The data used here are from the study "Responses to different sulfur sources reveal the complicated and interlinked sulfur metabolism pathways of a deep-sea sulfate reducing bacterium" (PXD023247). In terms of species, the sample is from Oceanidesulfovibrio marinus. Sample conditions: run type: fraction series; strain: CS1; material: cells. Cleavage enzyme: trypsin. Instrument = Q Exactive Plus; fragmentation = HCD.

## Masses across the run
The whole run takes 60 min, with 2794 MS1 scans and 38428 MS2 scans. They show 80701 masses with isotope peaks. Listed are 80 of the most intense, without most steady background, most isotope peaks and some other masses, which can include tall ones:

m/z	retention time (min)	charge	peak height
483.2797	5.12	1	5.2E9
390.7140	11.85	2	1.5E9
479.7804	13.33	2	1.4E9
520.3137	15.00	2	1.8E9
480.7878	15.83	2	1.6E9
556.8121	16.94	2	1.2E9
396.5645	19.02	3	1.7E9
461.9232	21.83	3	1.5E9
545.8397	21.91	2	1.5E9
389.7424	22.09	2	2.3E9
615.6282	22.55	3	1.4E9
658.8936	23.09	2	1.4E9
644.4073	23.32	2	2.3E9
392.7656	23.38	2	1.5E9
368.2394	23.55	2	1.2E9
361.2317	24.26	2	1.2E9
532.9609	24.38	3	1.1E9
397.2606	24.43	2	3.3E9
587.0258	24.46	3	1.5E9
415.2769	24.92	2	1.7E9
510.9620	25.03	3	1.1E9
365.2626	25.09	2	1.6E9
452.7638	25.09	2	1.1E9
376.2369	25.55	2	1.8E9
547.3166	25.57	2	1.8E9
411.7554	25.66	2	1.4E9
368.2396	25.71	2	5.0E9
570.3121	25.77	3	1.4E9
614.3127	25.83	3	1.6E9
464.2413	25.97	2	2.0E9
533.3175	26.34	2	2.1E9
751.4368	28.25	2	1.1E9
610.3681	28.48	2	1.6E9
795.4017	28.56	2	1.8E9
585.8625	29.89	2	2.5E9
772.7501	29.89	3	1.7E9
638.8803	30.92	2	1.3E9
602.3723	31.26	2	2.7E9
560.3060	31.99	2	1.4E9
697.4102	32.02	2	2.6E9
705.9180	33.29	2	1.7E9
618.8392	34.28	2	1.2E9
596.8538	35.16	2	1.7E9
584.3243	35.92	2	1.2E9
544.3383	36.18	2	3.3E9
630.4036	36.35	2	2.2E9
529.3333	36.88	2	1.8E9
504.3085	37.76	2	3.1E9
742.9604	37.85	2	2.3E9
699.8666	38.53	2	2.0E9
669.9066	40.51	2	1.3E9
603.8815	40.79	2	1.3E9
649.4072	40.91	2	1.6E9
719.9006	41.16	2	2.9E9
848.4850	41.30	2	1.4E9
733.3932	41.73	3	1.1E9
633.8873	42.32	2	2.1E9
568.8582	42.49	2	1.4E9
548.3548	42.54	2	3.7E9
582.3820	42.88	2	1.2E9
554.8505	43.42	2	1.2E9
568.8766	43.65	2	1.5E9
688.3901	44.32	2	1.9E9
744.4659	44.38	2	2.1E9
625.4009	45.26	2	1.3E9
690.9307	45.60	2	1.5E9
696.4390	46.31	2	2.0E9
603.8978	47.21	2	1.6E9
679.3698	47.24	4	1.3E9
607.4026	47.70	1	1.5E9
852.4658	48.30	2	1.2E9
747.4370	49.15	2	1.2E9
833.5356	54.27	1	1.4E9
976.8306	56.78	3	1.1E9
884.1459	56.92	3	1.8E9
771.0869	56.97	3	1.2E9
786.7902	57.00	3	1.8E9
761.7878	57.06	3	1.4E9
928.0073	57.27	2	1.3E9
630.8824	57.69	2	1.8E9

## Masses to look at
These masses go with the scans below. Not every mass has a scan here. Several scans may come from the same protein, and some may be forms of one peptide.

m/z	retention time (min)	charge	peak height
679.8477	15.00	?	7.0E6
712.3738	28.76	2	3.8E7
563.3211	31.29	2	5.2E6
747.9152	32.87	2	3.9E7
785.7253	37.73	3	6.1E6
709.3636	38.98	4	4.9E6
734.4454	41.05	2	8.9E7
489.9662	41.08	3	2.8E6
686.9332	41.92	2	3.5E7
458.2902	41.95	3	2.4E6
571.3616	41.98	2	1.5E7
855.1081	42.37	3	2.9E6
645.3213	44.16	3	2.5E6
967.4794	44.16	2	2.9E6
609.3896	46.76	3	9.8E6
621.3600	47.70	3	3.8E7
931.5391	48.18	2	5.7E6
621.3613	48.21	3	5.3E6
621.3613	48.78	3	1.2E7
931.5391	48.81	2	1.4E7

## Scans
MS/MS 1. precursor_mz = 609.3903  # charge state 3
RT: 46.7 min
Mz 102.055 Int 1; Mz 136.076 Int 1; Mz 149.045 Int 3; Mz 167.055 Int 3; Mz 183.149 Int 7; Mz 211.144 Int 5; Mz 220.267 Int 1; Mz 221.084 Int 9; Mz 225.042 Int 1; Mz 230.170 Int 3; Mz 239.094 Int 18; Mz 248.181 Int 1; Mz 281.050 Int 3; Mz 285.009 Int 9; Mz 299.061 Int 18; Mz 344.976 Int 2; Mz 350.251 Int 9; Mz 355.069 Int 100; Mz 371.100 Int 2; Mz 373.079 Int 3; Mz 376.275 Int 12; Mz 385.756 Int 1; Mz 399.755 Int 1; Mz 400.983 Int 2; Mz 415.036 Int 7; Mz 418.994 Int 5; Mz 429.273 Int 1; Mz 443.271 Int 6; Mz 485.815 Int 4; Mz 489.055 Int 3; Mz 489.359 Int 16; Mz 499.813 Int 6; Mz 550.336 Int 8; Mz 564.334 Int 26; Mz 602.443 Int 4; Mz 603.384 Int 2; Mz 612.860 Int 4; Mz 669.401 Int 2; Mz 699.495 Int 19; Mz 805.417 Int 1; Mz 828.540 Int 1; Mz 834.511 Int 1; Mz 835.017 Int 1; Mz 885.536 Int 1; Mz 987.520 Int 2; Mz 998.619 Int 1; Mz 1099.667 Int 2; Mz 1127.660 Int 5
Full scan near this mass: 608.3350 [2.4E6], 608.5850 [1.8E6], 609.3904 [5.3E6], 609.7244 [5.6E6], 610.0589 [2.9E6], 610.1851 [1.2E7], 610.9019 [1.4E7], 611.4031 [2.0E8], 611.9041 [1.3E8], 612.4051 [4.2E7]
Annotation: b8(2+) = 564.334, y4 = 699.495, y2 = 489.359, y1 = 376.275, y4(2+) = 350.251, b7(2+) = 499.813, b6(2+) = 443.271, b8 = 1127.660, b9(2+) = 612.860, y3 = 602.443, cleaved tag = 230.170, prec-H2O(3+) = 603.384, b10(2+) = 669.401, a8 = 1099.667, y5 = 828.540, b5(2+) = 399.755, b6 = 885.536, b7 = 998.619, Imm-E = 102.055
Putative peptide: (tmt)-REGILSLEPIIK(tmt) - 0.99
Protein: Motility protein A (DQK91_04250, A0A6P1ZN99)

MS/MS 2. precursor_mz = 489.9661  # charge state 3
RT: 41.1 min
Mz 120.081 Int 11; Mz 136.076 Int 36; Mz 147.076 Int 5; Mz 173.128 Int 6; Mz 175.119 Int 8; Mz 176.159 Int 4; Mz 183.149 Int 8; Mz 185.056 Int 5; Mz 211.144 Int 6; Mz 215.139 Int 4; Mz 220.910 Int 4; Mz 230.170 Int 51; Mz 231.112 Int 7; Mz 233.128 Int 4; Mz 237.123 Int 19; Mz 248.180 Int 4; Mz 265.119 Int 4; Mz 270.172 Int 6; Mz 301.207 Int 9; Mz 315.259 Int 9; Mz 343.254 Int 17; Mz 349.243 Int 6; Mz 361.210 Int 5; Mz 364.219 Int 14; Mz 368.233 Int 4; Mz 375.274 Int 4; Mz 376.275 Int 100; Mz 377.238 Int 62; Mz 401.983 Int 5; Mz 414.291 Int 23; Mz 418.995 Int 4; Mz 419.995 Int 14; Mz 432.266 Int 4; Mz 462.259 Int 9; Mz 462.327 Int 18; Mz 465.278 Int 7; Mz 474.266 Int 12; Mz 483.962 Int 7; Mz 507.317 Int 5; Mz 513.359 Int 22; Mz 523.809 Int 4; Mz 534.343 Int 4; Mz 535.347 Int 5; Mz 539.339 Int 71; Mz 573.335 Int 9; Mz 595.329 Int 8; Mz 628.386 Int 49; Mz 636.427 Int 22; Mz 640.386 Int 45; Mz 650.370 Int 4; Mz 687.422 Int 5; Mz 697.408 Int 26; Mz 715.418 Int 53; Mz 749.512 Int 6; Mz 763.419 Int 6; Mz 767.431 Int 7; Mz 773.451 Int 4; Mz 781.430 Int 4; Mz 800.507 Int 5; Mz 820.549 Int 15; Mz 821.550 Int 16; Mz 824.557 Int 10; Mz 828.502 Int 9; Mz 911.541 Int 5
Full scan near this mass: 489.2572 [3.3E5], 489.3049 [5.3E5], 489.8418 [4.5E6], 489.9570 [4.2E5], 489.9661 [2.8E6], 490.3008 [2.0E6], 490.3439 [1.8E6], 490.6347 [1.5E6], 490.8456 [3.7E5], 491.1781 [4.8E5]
Annotation: y1 = 376.275, y2 = 539.339, y4(2+) = 377.238, b5 = 715.418, cleaved tag = 230.170, b4 = 628.386, y3 = 640.386, Imm-Y = 136.076, b5-H2O = 697.408, b2 = 414.291, b3 = 513.359, int(TY-CO) = 237.123, b6 = 828.502, b1 = 301.207, prec-H2O(3+) = 483.962, y2(2+) = 270.172, a5 = 687.422, b7-H2O = 911.541, a6 = 800.507, int(TY) = 265.119, y4-H2O(2+) = 368.233, int(LT) = 215.139
Putative peptide: (tmt)-ALVDSLTYK(tmt) - 0.99
Protein: Citramalate synthase (E8L03_14865, A0ABX6NJC9)

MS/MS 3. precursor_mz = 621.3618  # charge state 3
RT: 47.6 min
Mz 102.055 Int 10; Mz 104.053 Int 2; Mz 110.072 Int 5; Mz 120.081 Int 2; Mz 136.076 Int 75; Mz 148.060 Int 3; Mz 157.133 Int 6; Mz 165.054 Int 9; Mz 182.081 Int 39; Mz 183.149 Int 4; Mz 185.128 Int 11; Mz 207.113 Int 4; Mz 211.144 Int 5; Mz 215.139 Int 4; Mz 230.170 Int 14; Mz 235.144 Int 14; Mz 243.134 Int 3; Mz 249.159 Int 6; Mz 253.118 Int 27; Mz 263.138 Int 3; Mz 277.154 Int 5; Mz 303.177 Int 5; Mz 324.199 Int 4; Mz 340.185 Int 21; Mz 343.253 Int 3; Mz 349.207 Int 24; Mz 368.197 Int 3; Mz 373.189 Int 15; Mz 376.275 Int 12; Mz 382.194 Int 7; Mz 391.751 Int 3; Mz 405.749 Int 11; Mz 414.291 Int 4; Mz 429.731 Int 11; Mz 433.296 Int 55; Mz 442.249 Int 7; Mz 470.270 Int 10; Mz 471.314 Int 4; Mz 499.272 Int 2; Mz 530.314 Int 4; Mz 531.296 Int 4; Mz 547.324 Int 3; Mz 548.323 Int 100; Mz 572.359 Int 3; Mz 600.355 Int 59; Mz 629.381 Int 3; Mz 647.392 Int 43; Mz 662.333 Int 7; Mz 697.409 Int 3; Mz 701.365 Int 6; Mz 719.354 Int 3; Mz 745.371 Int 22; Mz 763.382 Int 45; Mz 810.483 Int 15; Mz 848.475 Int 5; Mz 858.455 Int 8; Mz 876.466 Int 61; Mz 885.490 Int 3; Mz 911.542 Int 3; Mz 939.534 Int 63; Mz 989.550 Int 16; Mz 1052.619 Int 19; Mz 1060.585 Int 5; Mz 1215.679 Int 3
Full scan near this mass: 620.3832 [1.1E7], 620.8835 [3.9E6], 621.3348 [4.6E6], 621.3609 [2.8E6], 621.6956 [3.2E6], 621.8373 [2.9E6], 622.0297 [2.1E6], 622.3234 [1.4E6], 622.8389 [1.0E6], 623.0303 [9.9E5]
Annotation: y3 = 548.323, Imm-Y = 136.076, b7 = 939.534, b4 = 600.355, y2 = 433.296, y4 = 647.392, int(EPL) = 340.185, b8 = 1052.619, b6 = 810.483, int(YV-CO) = 235.144, cleaved tag = 230.170, y1 = 376.275, Imm-E = 102.055, int(IY-CO) = 249.159, int(IY) = 277.154, int(PL) = 211.144, b2 = 414.291, y4(2+) = 324.199, int(PL-CO) = 183.149, y3-H2O = 530.314, b3 = 471.314, y3-NH3 = 531.296, int(LE-CO) = 215.139, b5 = 697.409, b1 = 343.253, int(LE) = 243.134, int(YV) = 263.138, a7 = 911.542, b9 = 1215.679, a4 = 572.359, y4-H2O = 629.381
Putative peptide: (tmt)-LAGEPLEIYVN(deam)GK(tmt) - 0.99
Protein: Flagellar motor switch protein FliN (fliN, A0A6P1ZJV5)

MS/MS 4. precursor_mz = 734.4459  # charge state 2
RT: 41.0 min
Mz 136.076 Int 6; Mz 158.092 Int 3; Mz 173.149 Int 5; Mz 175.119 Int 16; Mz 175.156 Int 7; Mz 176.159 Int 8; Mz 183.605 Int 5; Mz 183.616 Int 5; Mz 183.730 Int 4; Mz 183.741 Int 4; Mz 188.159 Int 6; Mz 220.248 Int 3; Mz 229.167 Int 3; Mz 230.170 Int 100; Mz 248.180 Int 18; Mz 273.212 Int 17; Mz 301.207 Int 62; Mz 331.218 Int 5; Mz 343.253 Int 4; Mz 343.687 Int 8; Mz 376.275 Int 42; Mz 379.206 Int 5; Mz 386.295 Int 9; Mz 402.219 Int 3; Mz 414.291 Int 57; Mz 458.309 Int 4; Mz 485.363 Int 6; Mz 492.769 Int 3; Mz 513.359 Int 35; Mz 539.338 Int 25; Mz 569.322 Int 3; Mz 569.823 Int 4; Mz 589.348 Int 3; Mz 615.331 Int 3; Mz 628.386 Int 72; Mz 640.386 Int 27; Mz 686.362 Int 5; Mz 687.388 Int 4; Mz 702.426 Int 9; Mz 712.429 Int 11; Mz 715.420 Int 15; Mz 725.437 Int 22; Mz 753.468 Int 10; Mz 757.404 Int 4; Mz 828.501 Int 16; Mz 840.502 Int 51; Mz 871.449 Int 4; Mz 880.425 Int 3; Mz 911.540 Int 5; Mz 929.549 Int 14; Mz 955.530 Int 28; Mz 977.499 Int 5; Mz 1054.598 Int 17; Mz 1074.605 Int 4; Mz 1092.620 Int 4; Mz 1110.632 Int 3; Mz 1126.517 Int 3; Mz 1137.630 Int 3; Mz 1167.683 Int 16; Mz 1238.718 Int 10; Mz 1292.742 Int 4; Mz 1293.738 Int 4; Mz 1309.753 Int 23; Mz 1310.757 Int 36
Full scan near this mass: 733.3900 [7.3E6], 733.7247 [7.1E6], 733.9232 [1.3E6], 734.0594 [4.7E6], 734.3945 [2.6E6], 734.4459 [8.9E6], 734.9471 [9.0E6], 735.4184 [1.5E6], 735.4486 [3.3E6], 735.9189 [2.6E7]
Same neutral mass as scan 2, in a different charge state and at about the same time. The peaks in common include scan 2's b2, b3, b4, b5, b6, y1, y2 and y3.
Annotation: cleaved tag = 230.170, b4 = 628.386, b1 = 301.207, b2 = 414.291, y5 = 840.502, y1 = 376.275, b3 = 513.359, y6 = 955.530, y3 = 640.386, y2 = 539.338, prec-H2O(2+) = 725.437, y7 = 1054.598, a1 = 273.212, y8 = 1167.683, b6 = 828.501, b5 = 715.420, b7 = 929.549, y4 = 753.468, a2 = 386.295, a3 = 485.363, Imm-Y = 136.076, b7-H2O = 911.540, b8-H2O = 1074.605, b8 = 1092.620
Putative peptide: (tmt)-ALVDSLTYK(tmt) - 0.99
Protein: Citramalate synthase (E8L03_14865, A0ABX6NJC9)

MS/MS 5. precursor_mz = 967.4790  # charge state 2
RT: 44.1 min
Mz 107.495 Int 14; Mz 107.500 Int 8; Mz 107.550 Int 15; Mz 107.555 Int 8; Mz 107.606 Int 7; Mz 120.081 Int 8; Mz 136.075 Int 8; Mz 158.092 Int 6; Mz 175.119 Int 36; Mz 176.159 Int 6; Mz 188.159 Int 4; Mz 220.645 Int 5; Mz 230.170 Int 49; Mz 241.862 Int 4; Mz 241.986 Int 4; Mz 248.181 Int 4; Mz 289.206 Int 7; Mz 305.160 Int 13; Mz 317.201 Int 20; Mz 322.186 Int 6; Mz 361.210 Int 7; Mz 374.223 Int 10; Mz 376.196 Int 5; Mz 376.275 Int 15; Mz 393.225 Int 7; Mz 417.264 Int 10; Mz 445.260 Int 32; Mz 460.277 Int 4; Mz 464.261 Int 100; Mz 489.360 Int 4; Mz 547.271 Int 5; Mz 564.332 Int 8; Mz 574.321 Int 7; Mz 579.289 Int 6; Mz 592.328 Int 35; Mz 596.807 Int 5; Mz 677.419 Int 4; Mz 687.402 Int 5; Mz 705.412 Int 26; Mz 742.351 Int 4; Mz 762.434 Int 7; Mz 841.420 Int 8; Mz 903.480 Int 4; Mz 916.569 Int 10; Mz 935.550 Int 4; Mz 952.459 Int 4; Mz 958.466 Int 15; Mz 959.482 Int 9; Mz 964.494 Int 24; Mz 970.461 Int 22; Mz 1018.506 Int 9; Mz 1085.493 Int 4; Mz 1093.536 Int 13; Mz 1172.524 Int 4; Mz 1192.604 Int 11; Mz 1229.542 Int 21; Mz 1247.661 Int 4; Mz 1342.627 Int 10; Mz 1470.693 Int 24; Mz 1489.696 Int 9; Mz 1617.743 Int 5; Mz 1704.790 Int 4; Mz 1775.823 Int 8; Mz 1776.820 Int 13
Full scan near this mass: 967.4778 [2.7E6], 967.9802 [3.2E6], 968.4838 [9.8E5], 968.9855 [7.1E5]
Annotation: y4 = 464.261, cleaved tag = 230.170, y1 = 175.119, b4 = 592.328, b3 = 445.260, b5 = 705.412, b12 = 1470.693, b8 = 964.494, y8 = 970.461, y11 = 1229.542, b1 = 317.201, prec-H2O(2+) = 958.466, b9 = 1093.536, y2-NH3 = 305.160, b10 = 1192.604, y12 = 1342.627, b2 = 374.223, a3 = 417.264, y13 = 1489.696, y7 = 841.420, Imm-Y = 136.075, Imm-F = 120.081, a4 = 564.332, b6 = 762.434, b4-H2O = 574.321, y3 = 393.225, a1 = 289.206, y1-NH3 = 158.092, y2 = 322.186, y5 = 579.289, b5-H2O = 687.402, y3-NH3 = 376.196, y15 = 1617.743, a5 = 677.419, y10 = 1172.524, y8-H2O = 952.459, y6 = 742.351, y9 = 1085.493
Putative peptide: (tmt)-SGAFLGSDEVYDAAFR - 0.99
Protein: GNAT family N-acetyltransferase (DQK91_03070, A0A6P1ZJA2)

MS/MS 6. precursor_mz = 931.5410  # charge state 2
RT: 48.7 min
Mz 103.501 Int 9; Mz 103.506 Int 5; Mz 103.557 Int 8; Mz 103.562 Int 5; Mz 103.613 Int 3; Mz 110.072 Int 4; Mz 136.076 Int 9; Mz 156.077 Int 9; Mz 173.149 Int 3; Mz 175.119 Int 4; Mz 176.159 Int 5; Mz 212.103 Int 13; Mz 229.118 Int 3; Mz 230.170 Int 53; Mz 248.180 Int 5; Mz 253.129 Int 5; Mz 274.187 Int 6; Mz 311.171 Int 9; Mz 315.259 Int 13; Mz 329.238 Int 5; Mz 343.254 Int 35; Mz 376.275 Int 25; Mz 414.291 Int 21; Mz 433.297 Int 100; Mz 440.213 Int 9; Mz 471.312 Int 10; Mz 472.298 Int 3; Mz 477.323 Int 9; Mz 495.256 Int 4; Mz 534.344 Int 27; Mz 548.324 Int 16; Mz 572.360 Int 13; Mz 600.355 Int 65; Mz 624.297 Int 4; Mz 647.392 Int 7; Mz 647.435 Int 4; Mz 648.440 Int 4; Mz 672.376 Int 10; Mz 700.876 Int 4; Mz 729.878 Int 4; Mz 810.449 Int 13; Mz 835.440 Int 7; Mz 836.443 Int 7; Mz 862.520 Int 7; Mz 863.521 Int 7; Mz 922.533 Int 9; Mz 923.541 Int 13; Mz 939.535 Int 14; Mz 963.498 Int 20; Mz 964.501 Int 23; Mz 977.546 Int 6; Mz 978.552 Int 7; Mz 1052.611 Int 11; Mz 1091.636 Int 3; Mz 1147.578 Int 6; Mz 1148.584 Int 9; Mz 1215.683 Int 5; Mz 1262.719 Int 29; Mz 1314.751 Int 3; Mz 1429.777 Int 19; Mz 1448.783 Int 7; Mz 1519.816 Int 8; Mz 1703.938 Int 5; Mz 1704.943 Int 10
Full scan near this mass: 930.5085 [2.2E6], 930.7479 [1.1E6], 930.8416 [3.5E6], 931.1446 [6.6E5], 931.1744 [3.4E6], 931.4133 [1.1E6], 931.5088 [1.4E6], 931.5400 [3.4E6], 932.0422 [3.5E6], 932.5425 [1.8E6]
The same neutral mass as scan 3, at another charge. Shared peaks include scan 3's b4, b7, b8, b9, y1, y2, y3 and y4.
Annotation: y2 = 433.297, b4 = 600.355, cleaved tag = 230.170, b1 = 343.254, y9 = 1262.719, y1 = 376.275, b2 = 414.291, b11 = 1429.777, y3 = 548.324, b7 = 939.535, a4 = 572.360, y5 = 810.449, a1 = 315.259, y6 = 923.541, b8 = 1052.611, b3 = 471.312, Imm-Y = 136.076, prec-H2O(2+) = 922.533, y12 = 1519.816, y4 = 647.392, y11 = 1448.783, b9 = 1215.683, b10 = 1314.751
Putative peptide: (tmt)-LAGEPLEIYVN(deam)GK(tmt) - 0.99
Protein: Flagellar motor switch protein FliN (fliN, A0A6P1ZJV5)

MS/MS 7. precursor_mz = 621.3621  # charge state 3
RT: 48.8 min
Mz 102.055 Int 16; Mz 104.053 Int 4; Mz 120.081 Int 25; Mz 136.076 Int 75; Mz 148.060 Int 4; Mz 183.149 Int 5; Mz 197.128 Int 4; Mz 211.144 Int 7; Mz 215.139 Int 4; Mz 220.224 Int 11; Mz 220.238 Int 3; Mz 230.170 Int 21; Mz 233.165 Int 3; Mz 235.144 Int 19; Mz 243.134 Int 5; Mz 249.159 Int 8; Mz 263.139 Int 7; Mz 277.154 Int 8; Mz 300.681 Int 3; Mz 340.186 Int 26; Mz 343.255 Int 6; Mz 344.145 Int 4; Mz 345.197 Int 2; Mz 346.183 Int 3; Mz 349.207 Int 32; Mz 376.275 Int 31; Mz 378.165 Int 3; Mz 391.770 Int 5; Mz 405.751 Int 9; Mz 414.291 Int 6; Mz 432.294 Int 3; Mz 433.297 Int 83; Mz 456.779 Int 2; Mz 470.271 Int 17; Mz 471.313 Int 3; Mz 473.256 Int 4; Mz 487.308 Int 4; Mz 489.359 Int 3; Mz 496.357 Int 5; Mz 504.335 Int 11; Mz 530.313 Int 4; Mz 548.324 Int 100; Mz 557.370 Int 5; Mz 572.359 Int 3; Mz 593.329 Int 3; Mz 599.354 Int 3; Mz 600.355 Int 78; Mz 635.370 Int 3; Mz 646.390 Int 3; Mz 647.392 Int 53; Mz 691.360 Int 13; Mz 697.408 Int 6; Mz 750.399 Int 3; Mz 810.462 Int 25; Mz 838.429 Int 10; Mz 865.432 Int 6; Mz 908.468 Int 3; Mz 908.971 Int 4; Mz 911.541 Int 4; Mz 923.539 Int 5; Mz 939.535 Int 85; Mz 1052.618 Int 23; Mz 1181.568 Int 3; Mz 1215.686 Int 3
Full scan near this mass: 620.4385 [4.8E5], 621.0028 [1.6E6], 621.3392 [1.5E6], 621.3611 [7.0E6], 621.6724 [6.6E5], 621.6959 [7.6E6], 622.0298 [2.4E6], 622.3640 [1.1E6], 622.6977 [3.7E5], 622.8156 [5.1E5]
The same precursor as scan 3. Shared peaks include that scan's b5, b7, b8, b9, y1, y2, y3 and y4.
Annotation: y3 = 548.324, b7 = 939.535, y2 = 433.297, b4 = 600.355, Imm-Y = 136.076, y4 = 647.392, y1 = 376.275, int(EPL) = 340.186, y5 = 810.462, b8 = 1052.618, cleaved tag = 230.170, int(YV-CO) = 235.144, Imm-E = 102.055, int(IY-CO) = 249.159, int(IY) = 277.154, int(YV) = 263.139, int(PL) = 211.144, b1 = 343.255, b5 = 697.408, b2 = 414.291, y6 = 923.539, int(LE) = 243.134, int(PL-CO) = 183.149, y3-H2O = 530.313, a7 = 911.541, int(LE-CO) = 215.139, int(YVN(deam)) = 378.165, a4 = 572.359, b9 = 1215.686, b3 = 471.313
Putative peptide: (tmt)-LAGEPLEIYVN(deam)GK(tmt) - 0.99
Protein: Flagellar motor switch protein FliN (fliN, A0A6P1ZJV5)

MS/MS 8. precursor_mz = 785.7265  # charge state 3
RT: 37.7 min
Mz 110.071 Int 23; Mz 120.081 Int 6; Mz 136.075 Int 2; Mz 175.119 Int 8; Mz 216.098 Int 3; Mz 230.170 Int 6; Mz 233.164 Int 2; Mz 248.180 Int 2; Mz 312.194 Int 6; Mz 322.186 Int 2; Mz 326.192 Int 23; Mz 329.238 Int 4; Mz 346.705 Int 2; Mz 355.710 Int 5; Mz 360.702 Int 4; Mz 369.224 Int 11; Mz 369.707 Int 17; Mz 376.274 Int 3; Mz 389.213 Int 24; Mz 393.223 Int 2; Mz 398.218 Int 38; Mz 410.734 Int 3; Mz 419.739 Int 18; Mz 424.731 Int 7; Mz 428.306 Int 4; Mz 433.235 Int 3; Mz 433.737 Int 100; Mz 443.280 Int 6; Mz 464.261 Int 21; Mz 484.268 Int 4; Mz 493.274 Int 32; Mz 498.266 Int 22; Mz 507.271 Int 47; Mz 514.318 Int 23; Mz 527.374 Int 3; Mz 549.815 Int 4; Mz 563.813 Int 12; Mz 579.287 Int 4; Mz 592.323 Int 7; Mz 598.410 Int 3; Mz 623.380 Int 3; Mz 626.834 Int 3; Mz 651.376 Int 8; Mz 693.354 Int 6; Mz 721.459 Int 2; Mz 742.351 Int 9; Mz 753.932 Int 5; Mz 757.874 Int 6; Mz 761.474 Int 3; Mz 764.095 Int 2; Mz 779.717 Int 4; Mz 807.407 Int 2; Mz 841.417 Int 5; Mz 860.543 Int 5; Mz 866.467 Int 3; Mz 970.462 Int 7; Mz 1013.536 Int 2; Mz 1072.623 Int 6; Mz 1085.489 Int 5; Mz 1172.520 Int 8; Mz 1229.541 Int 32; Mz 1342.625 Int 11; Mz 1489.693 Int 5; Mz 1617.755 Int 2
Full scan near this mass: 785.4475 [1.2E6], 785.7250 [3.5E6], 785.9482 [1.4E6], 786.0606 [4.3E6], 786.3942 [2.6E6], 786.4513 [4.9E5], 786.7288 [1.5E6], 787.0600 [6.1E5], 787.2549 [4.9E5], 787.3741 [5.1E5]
Against scan 5, this peptide measures about 421.21 Da heavier. Recurring here: scan 5's y7, y8, y9, y10, y11, y12, y13 and y15. Moved by the same mass: that scan's b3 to 866.467 (b8 here), b4 to 1013.536 (b9 here).
Annotation: b8(2+) = 433.737, b9(2+) = 507.271, b7(2+) = 398.218, y11 = 1229.541, b7-H2O(2+) = 389.213, b4 = 514.318, Imm-H = 110.071, b5(2+) = 326.192, b9-H2O(2+) = 498.266, y4 = 464.261, b6(2+) = 369.707, b10(2+) = 563.813, y12 = 1342.625, y6 = 742.351, b5 = 651.376, y1 = 175.119, y10 = 1172.520, y8 = 970.462, b8-H2O(2+) = 424.731, b11(2+) = 592.323, b14(2+) = 757.874, Imm-F = 120.081, b13(2+) = 693.354, b3 = 443.280, cleaved tag = 230.170, y7 = 841.417, y9 = 1085.489, y13 = 1489.693, b6-H2O(2+) = 360.702, y5 = 579.287, prec-H2O(3+) = 779.717, b8 = 866.467, b12-H2O(2+) = 626.834, int(SGA) = 216.098, a5 = 623.380, y3 = 393.223, b9 = 1013.536, b15(2+) = 807.407, y15 = 1617.755, y2 = 322.186, Imm-Y = 136.075
Putative peptide: (tmt)-AAAAHSGAFLGSDEVYDAAFR - 0.99
Protein: GNAT family N-acetyltransferase (DQK91_03070, A0A6P1ZJA2)

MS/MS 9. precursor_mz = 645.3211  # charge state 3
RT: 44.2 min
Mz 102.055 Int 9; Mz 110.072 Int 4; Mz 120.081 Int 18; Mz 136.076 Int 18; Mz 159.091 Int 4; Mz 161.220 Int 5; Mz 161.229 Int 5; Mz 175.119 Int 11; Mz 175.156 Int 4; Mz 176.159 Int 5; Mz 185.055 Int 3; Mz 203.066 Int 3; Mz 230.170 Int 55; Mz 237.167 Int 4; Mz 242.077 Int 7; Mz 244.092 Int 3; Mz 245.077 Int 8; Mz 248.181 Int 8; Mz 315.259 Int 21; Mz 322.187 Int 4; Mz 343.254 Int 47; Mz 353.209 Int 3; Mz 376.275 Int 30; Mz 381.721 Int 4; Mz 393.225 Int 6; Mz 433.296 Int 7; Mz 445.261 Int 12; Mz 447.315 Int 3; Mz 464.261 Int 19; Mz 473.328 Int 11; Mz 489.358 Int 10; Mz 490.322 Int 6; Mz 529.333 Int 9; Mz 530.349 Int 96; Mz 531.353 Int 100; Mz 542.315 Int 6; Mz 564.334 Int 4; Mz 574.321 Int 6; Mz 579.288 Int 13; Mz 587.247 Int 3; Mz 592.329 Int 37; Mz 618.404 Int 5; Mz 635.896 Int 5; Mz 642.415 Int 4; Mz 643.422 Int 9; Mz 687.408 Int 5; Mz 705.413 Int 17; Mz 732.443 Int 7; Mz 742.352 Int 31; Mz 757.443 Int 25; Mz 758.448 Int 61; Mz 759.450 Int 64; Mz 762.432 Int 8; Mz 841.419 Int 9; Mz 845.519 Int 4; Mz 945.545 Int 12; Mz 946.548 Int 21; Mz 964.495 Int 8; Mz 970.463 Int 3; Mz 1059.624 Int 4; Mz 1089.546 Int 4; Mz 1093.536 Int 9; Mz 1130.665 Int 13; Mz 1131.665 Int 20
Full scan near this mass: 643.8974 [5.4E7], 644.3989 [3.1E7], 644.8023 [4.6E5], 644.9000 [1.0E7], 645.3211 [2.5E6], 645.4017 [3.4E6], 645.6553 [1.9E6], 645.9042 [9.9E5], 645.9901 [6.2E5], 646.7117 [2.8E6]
The same neutral mass as scan 5, in a different charge state and at about the same time. Shared peaks include scan 5's y1, y2, y3, y4, y5, y6, y7 and y8.
Annotation: cleaved tag = 230.170, b4 = 592.329, y6 = 742.352, y4 = 464.261, Imm-F = 120.081, Imm-Y = 136.076, b5 = 705.413, y5 = 579.288, b3 = 445.261, y1 = 175.119, b9 = 1093.536, Imm-E = 102.055, y7 = 841.419, b8 = 964.495, b6 = 762.432, b4-H2O = 574.321, y3 = 393.225, b5-H2O = 687.408, a4 = 564.334, y2 = 322.187, y8 = 970.463
Putative peptide: (tmt)-SGAFLGSDEVYDAAFR - 0.99
Protein: GNAT family N-acetyltransferase (DQK91_03070, A0A6P1ZJA2)

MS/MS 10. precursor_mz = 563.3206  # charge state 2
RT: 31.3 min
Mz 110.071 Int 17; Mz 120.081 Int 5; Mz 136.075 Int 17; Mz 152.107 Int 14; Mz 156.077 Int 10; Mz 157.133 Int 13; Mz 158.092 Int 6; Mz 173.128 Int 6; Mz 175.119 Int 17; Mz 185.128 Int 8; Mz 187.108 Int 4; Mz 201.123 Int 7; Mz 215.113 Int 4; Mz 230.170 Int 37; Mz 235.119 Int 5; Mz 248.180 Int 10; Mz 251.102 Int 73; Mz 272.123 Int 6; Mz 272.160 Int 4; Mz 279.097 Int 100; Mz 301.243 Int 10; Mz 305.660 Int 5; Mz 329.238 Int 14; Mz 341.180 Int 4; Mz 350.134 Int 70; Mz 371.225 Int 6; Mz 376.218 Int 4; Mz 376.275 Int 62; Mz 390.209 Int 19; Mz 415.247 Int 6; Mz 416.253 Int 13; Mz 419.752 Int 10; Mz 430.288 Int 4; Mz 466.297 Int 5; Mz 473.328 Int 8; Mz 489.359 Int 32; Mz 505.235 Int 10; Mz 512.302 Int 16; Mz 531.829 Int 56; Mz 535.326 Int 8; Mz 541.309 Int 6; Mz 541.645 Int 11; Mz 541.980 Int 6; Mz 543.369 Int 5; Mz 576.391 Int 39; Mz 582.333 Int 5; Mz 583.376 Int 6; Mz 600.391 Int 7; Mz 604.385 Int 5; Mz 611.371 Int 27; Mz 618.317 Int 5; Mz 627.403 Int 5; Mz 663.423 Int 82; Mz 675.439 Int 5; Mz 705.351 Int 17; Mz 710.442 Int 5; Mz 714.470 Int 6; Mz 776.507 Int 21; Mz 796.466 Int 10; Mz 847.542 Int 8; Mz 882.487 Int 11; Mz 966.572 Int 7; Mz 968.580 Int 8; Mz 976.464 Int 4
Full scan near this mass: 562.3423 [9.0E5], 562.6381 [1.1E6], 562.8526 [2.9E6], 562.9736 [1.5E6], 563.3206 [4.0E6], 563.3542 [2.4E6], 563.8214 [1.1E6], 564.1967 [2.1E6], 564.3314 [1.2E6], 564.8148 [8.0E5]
Annotation: b2 = 279.097, y4 = 663.423, a2 = 251.102, b3 = 350.134, y1 = 376.275, y3 = 576.391, cleaved tag = 230.170, y2 = 489.359, y5 = 776.507, Imm-Y = 136.075, int(AL-CO) = 157.133, y6 = 847.542, int(AL) = 185.128, int(LS) = 201.123, int(LS-CO) = 173.128, int(ALS) = 272.160
Putative peptide: DYALSSLK(tmt) - 0.99
Protein: Citramalate synthase (E8L03_14865, A0ABX6NJC9)

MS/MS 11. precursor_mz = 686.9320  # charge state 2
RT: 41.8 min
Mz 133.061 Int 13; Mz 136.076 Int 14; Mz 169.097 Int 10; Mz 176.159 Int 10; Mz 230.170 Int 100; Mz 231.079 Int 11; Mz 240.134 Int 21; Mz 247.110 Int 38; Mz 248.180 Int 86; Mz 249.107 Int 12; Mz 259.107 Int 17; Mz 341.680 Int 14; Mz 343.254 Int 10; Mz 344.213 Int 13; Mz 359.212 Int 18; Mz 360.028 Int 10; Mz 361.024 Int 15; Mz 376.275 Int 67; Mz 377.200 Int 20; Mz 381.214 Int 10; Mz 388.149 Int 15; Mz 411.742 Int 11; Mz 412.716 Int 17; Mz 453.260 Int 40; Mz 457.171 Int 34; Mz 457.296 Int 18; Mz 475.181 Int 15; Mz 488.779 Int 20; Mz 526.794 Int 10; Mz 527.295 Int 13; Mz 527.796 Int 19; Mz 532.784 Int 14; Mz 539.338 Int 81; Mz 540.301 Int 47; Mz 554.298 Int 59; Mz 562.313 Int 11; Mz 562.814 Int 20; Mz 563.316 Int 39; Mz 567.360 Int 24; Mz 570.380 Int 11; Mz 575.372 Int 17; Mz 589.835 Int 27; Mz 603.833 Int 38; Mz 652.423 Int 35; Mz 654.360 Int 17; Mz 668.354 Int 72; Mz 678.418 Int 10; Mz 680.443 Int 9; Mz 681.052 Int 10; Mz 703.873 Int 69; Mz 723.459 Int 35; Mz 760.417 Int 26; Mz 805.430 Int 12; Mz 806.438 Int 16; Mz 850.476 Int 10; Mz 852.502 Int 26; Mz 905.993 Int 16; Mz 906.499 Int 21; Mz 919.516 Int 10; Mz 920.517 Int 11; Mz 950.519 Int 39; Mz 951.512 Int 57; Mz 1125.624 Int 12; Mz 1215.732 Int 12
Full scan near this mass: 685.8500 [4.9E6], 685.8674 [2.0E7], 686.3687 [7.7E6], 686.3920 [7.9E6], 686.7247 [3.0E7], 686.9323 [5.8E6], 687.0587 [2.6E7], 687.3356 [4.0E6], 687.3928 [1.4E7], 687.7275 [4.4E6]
Annotation: cleaved tag = 230.170, y1 = 376.275, b6-NH3 = 852.502, b2 = 457.296, y3 = 575.372, b1 = 344.213, b3 = 570.380, prec-NH3(2+) = 678.418
Putative peptide: (tmt)-NLLDIAQK(tmt) - 0.90
Protein: GNAT family N-acetyltransferase (DQK91_03070, A0A6P1ZJA2)

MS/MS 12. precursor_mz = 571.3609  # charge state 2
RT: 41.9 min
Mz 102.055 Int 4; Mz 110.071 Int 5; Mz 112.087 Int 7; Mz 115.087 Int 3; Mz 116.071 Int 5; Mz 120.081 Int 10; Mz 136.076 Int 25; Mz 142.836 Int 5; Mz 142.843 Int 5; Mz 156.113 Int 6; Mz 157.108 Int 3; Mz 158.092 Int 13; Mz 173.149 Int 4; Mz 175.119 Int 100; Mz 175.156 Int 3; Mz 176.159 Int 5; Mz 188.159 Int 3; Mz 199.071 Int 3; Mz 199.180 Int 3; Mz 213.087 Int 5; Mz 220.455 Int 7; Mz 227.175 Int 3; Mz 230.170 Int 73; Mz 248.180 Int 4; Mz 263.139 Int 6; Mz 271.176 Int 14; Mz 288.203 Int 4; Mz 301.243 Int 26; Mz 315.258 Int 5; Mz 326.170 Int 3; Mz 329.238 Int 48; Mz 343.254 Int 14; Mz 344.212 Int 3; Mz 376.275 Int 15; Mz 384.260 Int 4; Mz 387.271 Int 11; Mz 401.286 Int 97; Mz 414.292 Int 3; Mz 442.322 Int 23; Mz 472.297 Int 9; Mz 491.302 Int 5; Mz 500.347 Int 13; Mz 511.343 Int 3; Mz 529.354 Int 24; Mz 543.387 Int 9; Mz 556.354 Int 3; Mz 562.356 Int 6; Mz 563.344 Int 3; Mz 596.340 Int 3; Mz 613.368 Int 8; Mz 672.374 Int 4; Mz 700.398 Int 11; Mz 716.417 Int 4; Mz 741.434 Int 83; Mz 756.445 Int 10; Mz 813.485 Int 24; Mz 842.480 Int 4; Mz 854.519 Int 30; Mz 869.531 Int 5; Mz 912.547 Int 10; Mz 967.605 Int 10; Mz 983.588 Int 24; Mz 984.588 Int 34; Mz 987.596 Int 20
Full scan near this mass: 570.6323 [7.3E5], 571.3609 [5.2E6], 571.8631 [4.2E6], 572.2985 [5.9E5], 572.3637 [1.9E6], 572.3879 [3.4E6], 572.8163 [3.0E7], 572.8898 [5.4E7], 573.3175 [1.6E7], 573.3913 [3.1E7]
Annotation: y1 = 175.119, y3 = 401.286, b5 = 741.434, cleaved tag = 230.170, b1 = 329.238, b6 = 854.519, a1 = 301.243, b3 = 529.354, y7 = 813.485, b2 = 442.322, y2-NH3 = 271.176, y1-NH3 = 158.092, y6 = 700.398, b7 = 967.605, y5 = 613.368, Imm-R-NH3 = 112.087, prec-H2O(2+) = 562.356, int(PD) = 213.087, y3-NH3 = 384.260, y2 = 288.203, int(LL) = 227.175, y5-NH3 = 596.340, int(LL-CO) = 199.180, b3-H2O = 511.343, int(PDL) = 326.170, y1-H2O = 157.108
Putative peptide: (tmt)-VLSPDLLR - 0.99
Protein: GNAT family N-acetyltransferase (DQK91_03070, A0A6P1ZJA2)

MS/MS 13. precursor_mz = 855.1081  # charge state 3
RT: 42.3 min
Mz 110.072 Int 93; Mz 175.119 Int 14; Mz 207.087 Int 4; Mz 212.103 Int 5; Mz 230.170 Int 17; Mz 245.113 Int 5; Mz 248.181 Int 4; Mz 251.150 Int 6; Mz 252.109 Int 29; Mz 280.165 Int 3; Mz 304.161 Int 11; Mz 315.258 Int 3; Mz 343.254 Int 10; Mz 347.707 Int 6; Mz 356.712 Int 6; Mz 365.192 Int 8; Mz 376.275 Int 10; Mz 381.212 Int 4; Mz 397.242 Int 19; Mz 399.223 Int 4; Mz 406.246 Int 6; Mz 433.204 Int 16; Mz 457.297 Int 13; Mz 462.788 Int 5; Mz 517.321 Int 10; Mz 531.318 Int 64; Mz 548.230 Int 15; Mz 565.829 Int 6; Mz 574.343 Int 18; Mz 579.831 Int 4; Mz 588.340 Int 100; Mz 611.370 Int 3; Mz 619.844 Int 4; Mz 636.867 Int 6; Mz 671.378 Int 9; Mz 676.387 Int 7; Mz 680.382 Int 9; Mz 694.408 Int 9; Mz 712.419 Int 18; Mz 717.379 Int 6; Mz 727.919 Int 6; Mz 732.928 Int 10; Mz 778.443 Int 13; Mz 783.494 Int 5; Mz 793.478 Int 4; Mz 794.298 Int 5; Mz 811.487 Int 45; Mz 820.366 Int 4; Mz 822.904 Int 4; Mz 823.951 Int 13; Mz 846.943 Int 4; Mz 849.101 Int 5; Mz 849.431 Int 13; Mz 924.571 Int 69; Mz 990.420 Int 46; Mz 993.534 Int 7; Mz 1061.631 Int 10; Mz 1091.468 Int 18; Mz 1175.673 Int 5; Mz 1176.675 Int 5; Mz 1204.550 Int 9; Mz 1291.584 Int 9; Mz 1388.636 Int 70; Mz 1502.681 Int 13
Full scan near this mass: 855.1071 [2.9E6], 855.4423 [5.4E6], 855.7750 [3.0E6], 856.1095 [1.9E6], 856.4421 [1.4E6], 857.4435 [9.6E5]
Annotation: b9(2+) = 588.340, Imm-H = 110.072, y12 = 1388.636, b7 = 924.571, b8(2+) = 531.318, y8 = 990.420, b6 = 811.487, int(HN) = 252.109, b5 = 712.419, y9 = 1091.468, cleaved tag = 230.170, y3 = 433.204, y4 = 548.230, y1 = 175.119, b2 = 457.297, b13-H2O(2+) = 778.443, y13 = 1502.681, prec-NH3(3+) = 849.431, y2 = 304.161, b1 = 343.254, b8 = 1061.631, y11 = 1291.584, b5-H2O = 694.408, b11(2+) = 680.382, b11-H2O(2+) = 671.378, y10 = 1204.550, int(LHN) = 365.192, b12-H2O(2+) = 727.919, b10(2+) = 636.867, int(LH) = 251.150, b9+i = 1176.675, b9 = 1175.673, int(NP) = 212.103, a6 = 783.494, y6 = 794.298, prec-H2O(3+) = 849.101, y14(2+) = 820.366, int(PSLT) = 399.223, b6-H2O = 793.478, b9-NH3(2+) = 579.831, b4 = 611.370, a1 = 315.258
Putative peptide: (tmt)-INPGTVLHNPSLTPVMDDEER - 0.99
Protein: HprK-related kinase B (E8L03_06210, A0ABX6NER6)

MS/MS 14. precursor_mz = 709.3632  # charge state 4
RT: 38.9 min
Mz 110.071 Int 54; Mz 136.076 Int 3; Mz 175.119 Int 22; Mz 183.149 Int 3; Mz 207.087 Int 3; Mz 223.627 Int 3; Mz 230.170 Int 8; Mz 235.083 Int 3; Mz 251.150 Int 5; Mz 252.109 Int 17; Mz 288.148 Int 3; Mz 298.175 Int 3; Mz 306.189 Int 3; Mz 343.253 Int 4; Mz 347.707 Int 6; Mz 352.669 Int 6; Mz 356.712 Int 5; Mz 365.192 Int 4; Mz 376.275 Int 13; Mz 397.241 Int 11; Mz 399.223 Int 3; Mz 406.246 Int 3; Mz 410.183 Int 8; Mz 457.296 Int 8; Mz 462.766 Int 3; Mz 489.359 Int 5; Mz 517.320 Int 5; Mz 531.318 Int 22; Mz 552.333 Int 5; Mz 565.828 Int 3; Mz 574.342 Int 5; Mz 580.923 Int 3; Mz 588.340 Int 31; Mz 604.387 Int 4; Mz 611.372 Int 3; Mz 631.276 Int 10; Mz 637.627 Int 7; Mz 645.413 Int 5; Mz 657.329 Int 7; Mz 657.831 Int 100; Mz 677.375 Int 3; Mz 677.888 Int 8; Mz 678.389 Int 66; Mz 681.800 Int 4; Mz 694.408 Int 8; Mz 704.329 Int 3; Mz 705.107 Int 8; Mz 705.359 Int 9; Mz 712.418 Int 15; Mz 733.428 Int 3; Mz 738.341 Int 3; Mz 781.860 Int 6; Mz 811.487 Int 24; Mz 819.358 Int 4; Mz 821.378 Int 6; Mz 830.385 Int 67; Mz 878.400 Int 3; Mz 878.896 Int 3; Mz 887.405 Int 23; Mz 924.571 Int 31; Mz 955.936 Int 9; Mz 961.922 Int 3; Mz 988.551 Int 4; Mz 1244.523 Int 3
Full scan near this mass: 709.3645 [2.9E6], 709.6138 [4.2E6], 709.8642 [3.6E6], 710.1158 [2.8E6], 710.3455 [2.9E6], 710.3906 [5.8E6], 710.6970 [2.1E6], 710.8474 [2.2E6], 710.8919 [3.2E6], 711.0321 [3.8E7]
Relative to scan 13, the neutral mass is about 271.12 Da heavier. Recurring here: that scan's b2, b4, b5, b6, b7, b8(2+), b9(2+) and y1. Moved by the same mass, divided by the ion's charge: that scan's y3 to 704.329 (y5 here), y4 to 819.358 (y6 here), y14(2+) to 955.936 (y16(2+) here).
Annotation: y14(2+) = 830.385, Imm-H = 110.071, b7 = 924.571, b9(2+) = 588.340, b6 = 811.487, y15(2+) = 887.405, y1 = 175.119, b8(2+) = 531.318, int(HN) = 252.109, b5 = 712.418, y10(2+) = 631.276, y16(2+) = 955.936, prec-NH3(4+)+i = 705.359, y6(2+) = 410.183, cleaved tag = 230.170, prec-NH3(4+) = 705.107, b2 = 457.296, b5-H2O = 694.408, y16(3+) = 637.627, y5(2+) = 352.669, y13(2+) = 781.860, y14-H2O(2+) = 821.378, int(LH) = 251.150, y11(2+) = 681.800, b1 = 343.253, y6 = 819.358, int(LHN) = 365.192, b4 = 611.372, y5 = 704.329, y4(2+) = 288.148, y3(2+) = 223.627, y12(2+) = 738.341, y15-NH3(2+) = 878.896, int(PSLT) = 399.223, y10-NH3 = 1244.523, int(PSL) = 298.175, y15-H2O(2+) = 878.400
Putative peptide: (tmt)-INPGTVLHNPSLTPVMDDEERDR - 0.99
Protein: HprK-related kinase B (E8L03_06210, A0ABX6NER6)

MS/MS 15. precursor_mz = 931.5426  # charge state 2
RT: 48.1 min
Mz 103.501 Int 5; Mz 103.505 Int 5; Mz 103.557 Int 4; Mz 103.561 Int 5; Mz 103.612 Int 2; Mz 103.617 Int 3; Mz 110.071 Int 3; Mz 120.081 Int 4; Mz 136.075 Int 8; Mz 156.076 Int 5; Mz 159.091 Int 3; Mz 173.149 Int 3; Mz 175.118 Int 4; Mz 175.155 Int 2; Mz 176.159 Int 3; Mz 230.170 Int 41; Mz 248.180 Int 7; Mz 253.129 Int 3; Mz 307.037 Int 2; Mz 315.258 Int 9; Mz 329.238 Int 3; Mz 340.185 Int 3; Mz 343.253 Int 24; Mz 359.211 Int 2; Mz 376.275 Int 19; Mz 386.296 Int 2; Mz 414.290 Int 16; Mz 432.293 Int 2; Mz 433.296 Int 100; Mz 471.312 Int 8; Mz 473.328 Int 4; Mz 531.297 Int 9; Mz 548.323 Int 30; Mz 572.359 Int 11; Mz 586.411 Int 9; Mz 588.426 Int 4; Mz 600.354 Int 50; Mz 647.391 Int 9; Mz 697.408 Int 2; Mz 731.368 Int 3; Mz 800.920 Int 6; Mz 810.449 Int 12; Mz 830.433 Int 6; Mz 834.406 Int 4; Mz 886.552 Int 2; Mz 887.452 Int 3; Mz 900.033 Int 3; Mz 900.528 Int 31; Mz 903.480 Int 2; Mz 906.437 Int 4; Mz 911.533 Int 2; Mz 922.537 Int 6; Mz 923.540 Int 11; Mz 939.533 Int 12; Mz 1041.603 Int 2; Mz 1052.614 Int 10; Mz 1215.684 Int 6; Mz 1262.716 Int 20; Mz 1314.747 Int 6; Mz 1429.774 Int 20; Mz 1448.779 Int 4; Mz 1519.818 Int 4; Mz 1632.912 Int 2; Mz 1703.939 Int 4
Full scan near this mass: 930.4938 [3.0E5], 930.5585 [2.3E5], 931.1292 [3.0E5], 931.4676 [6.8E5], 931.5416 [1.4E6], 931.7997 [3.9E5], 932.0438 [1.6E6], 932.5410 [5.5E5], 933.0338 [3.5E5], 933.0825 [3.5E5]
The same precursor as scan 6. Shared peaks include that scan's y2, y3, y4, y5, y6, y9, y11 and y12.
Annotation: y2 = 433.296, b4 = 600.354, cleaved tag = 230.170, y3 = 548.323, b1 = 343.253, b11 = 1429.774, y9 = 1262.716, y1 = 376.275, b2 = 414.290, b7 = 939.533, y5 = 810.449, y6 = 923.540, a4 = 572.359, b8 = 1052.614, a1 = 315.258, y4 = 647.391, y3-NH3 = 531.297, Imm-Y = 136.075, b3 = 471.312, prec-H2O(2+) = 922.537, b9 = 1215.684, b10 = 1314.747, y11 = 1448.779, y12 = 1519.818, int(EPL) = 340.185, a2 = 386.296, a7 = 911.533, b5 = 697.408
Putative peptide: (tmt)-LAGEPLEIYVN(deam)GK(tmt) - 0.99
Protein: Flagellar motor switch protein FliN (fliN, A0A6P1ZJV5)

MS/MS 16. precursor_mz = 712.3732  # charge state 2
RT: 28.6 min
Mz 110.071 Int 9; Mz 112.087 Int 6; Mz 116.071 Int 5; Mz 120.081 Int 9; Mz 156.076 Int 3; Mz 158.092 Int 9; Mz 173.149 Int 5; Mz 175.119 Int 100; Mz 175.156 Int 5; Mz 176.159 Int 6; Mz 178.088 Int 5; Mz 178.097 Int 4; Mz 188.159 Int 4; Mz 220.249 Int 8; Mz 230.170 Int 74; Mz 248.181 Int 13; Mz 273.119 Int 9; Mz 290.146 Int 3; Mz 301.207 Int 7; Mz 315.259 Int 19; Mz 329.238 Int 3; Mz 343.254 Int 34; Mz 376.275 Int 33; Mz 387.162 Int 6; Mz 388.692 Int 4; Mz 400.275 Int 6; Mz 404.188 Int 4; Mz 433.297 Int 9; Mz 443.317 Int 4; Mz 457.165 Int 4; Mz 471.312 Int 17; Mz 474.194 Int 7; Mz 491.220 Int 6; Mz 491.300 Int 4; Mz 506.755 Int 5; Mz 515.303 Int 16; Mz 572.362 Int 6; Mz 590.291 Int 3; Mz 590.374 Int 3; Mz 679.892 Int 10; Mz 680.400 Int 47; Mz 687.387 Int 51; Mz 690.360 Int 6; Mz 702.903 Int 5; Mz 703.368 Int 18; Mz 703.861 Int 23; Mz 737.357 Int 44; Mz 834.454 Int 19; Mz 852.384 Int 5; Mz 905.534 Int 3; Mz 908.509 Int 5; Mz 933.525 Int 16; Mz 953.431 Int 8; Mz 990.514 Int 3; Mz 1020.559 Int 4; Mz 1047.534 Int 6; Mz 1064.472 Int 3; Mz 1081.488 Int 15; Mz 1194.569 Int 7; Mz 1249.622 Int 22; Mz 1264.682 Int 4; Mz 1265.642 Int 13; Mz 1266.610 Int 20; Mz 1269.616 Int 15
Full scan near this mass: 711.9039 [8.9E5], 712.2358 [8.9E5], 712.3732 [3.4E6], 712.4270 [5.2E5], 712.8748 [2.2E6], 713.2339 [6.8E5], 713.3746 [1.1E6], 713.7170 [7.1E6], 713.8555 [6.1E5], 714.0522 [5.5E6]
Annotation: y1 = 175.119, cleaved tag = 230.170, b4 = 687.387, y6 = 737.357, b1 = 343.254, prec-NH3(2+) = 703.861, b9 = 1249.622, b5 = 834.454, a1 = 315.259, prec-H2O(2+) = 703.368, b2 = 471.312, b6 = 933.525, y9 = 1081.488, Imm-F = 120.081, y2-NH3 = 273.119, y1-NH3 = 158.092, y8 = 953.431, y4-NH3 = 474.194, y4 = 491.220, y3-NH3 = 387.162, Imm-R-NH3 = 112.087, b3 = 572.362, y7 = 852.384, b7 = 1020.559, y3 = 404.188, a2 = 443.317, a6 = 905.534, y5 = 590.291, y9-NH3 = 1064.472, y2 = 290.146
Putative peptide: (tmt)-LQTDFVSNDR - 0.99
Protein: HprK-related kinase B (E8L03_06210, A0ABX6NER6)
Likely co-fragmented peptide: (tmt)-AVDNGFVDK(tmt) (2+, m/z 711.90): y1 = 376.275, b2 = 400.275, y2 = 491.300, b3 = 515.303, y3 = 590.374, y6 = 908.509, b8 = 1047.534

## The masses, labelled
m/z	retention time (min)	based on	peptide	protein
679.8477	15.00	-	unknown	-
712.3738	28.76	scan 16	(tmt)-LQTDFVSNDR	HprK-related kinase B (A0ABX6NER6)
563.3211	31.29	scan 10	DYALSSLK(tmt)	Citramalate synthase (A0ABX6NJC9)
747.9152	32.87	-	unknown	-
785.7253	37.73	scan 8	(tmt)-AAAAHSGAFLGSDEVYDAAFR	GNAT family N-acetyltransferase (A0A6P1ZJA2)
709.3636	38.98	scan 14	(tmt)-INPGTVLHNPSLTPVMDDEERDR	HprK-related kinase B (A0ABX6NER6)
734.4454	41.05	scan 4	(tmt)-ALVDSLTYK(tmt)	Citramalate synthase (A0ABX6NJC9)
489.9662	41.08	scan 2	(tmt)-ALVDSLTYK(tmt)	Citramalate synthase (A0ABX6NJC9)
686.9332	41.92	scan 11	(tmt)-NLLDIAQK(tmt)	GNAT family N-acetyltransferase (A0A6P1ZJA2)
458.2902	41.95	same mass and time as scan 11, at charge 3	(tmt)-NLLDIAQK(tmt)	GNAT family N-acetyltransferase (A0A6P1ZJA2)
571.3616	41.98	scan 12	(tmt)-VLSPDLLR	GNAT family N-acetyltransferase (A0A6P1ZJA2)
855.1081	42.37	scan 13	(tmt)-INPGTVLHNPSLTPVMDDEER	HprK-related kinase B (A0ABX6NER6)
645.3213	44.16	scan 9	(tmt)-SGAFLGSDEVYDAAFR	GNAT family N-acetyltransferase (A0A6P1ZJA2)
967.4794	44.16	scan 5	(tmt)-SGAFLGSDEVYDAAFR	GNAT family N-acetyltransferase (A0A6P1ZJA2)
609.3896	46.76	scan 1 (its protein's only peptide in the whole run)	(tmt)-REGILSLEPIIK(tmt)	Motility protein A (A0A6P1ZN99) (rests on one peptide)
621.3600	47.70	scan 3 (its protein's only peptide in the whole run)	(tmt)-LAGEPLEIYVN(deam)GK(tmt)	fliN (rests on one peptide)
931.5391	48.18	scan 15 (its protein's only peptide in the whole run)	(tmt)-LAGEPLEIYVN(deam)GK(tmt)	fliN (rests on one peptide)
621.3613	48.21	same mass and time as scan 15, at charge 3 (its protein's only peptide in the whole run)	(tmt)-LAGEPLEIYVN(deam)GK(tmt)	fliN (rests on one peptide)
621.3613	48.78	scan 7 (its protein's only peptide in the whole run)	(tmt)-LAGEPLEIYVN(deam)GK(tmt)	fliN (rests on one peptide)
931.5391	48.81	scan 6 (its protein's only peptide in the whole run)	(tmt)-LAGEPLEIYVN(deam)GK(tmt)	fliN (rests on one peptide)

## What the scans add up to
- Scans 2, 4 and 10: 2 peptides of Citramalate synthase (E8L03_14865, A0ABX6NJC9). These scans cover residues 156-163 and 514-522 of its 536 residues.
- Scans 5, 8, 9, 11 and 12: 4 peptides of GNAT family N-acetyltransferase (DQK91_03070, A0A6P1ZJA2). These scans cover residues 118-125, 253-273 and 537-544 of its 905 residues.
- Scans 13, 14 and 16: 3 peptides of HprK-related kinase B (E8L03_06210, A0ABX6NER6). These scans cover residues 188-197 and 223-245 of its 366 residues.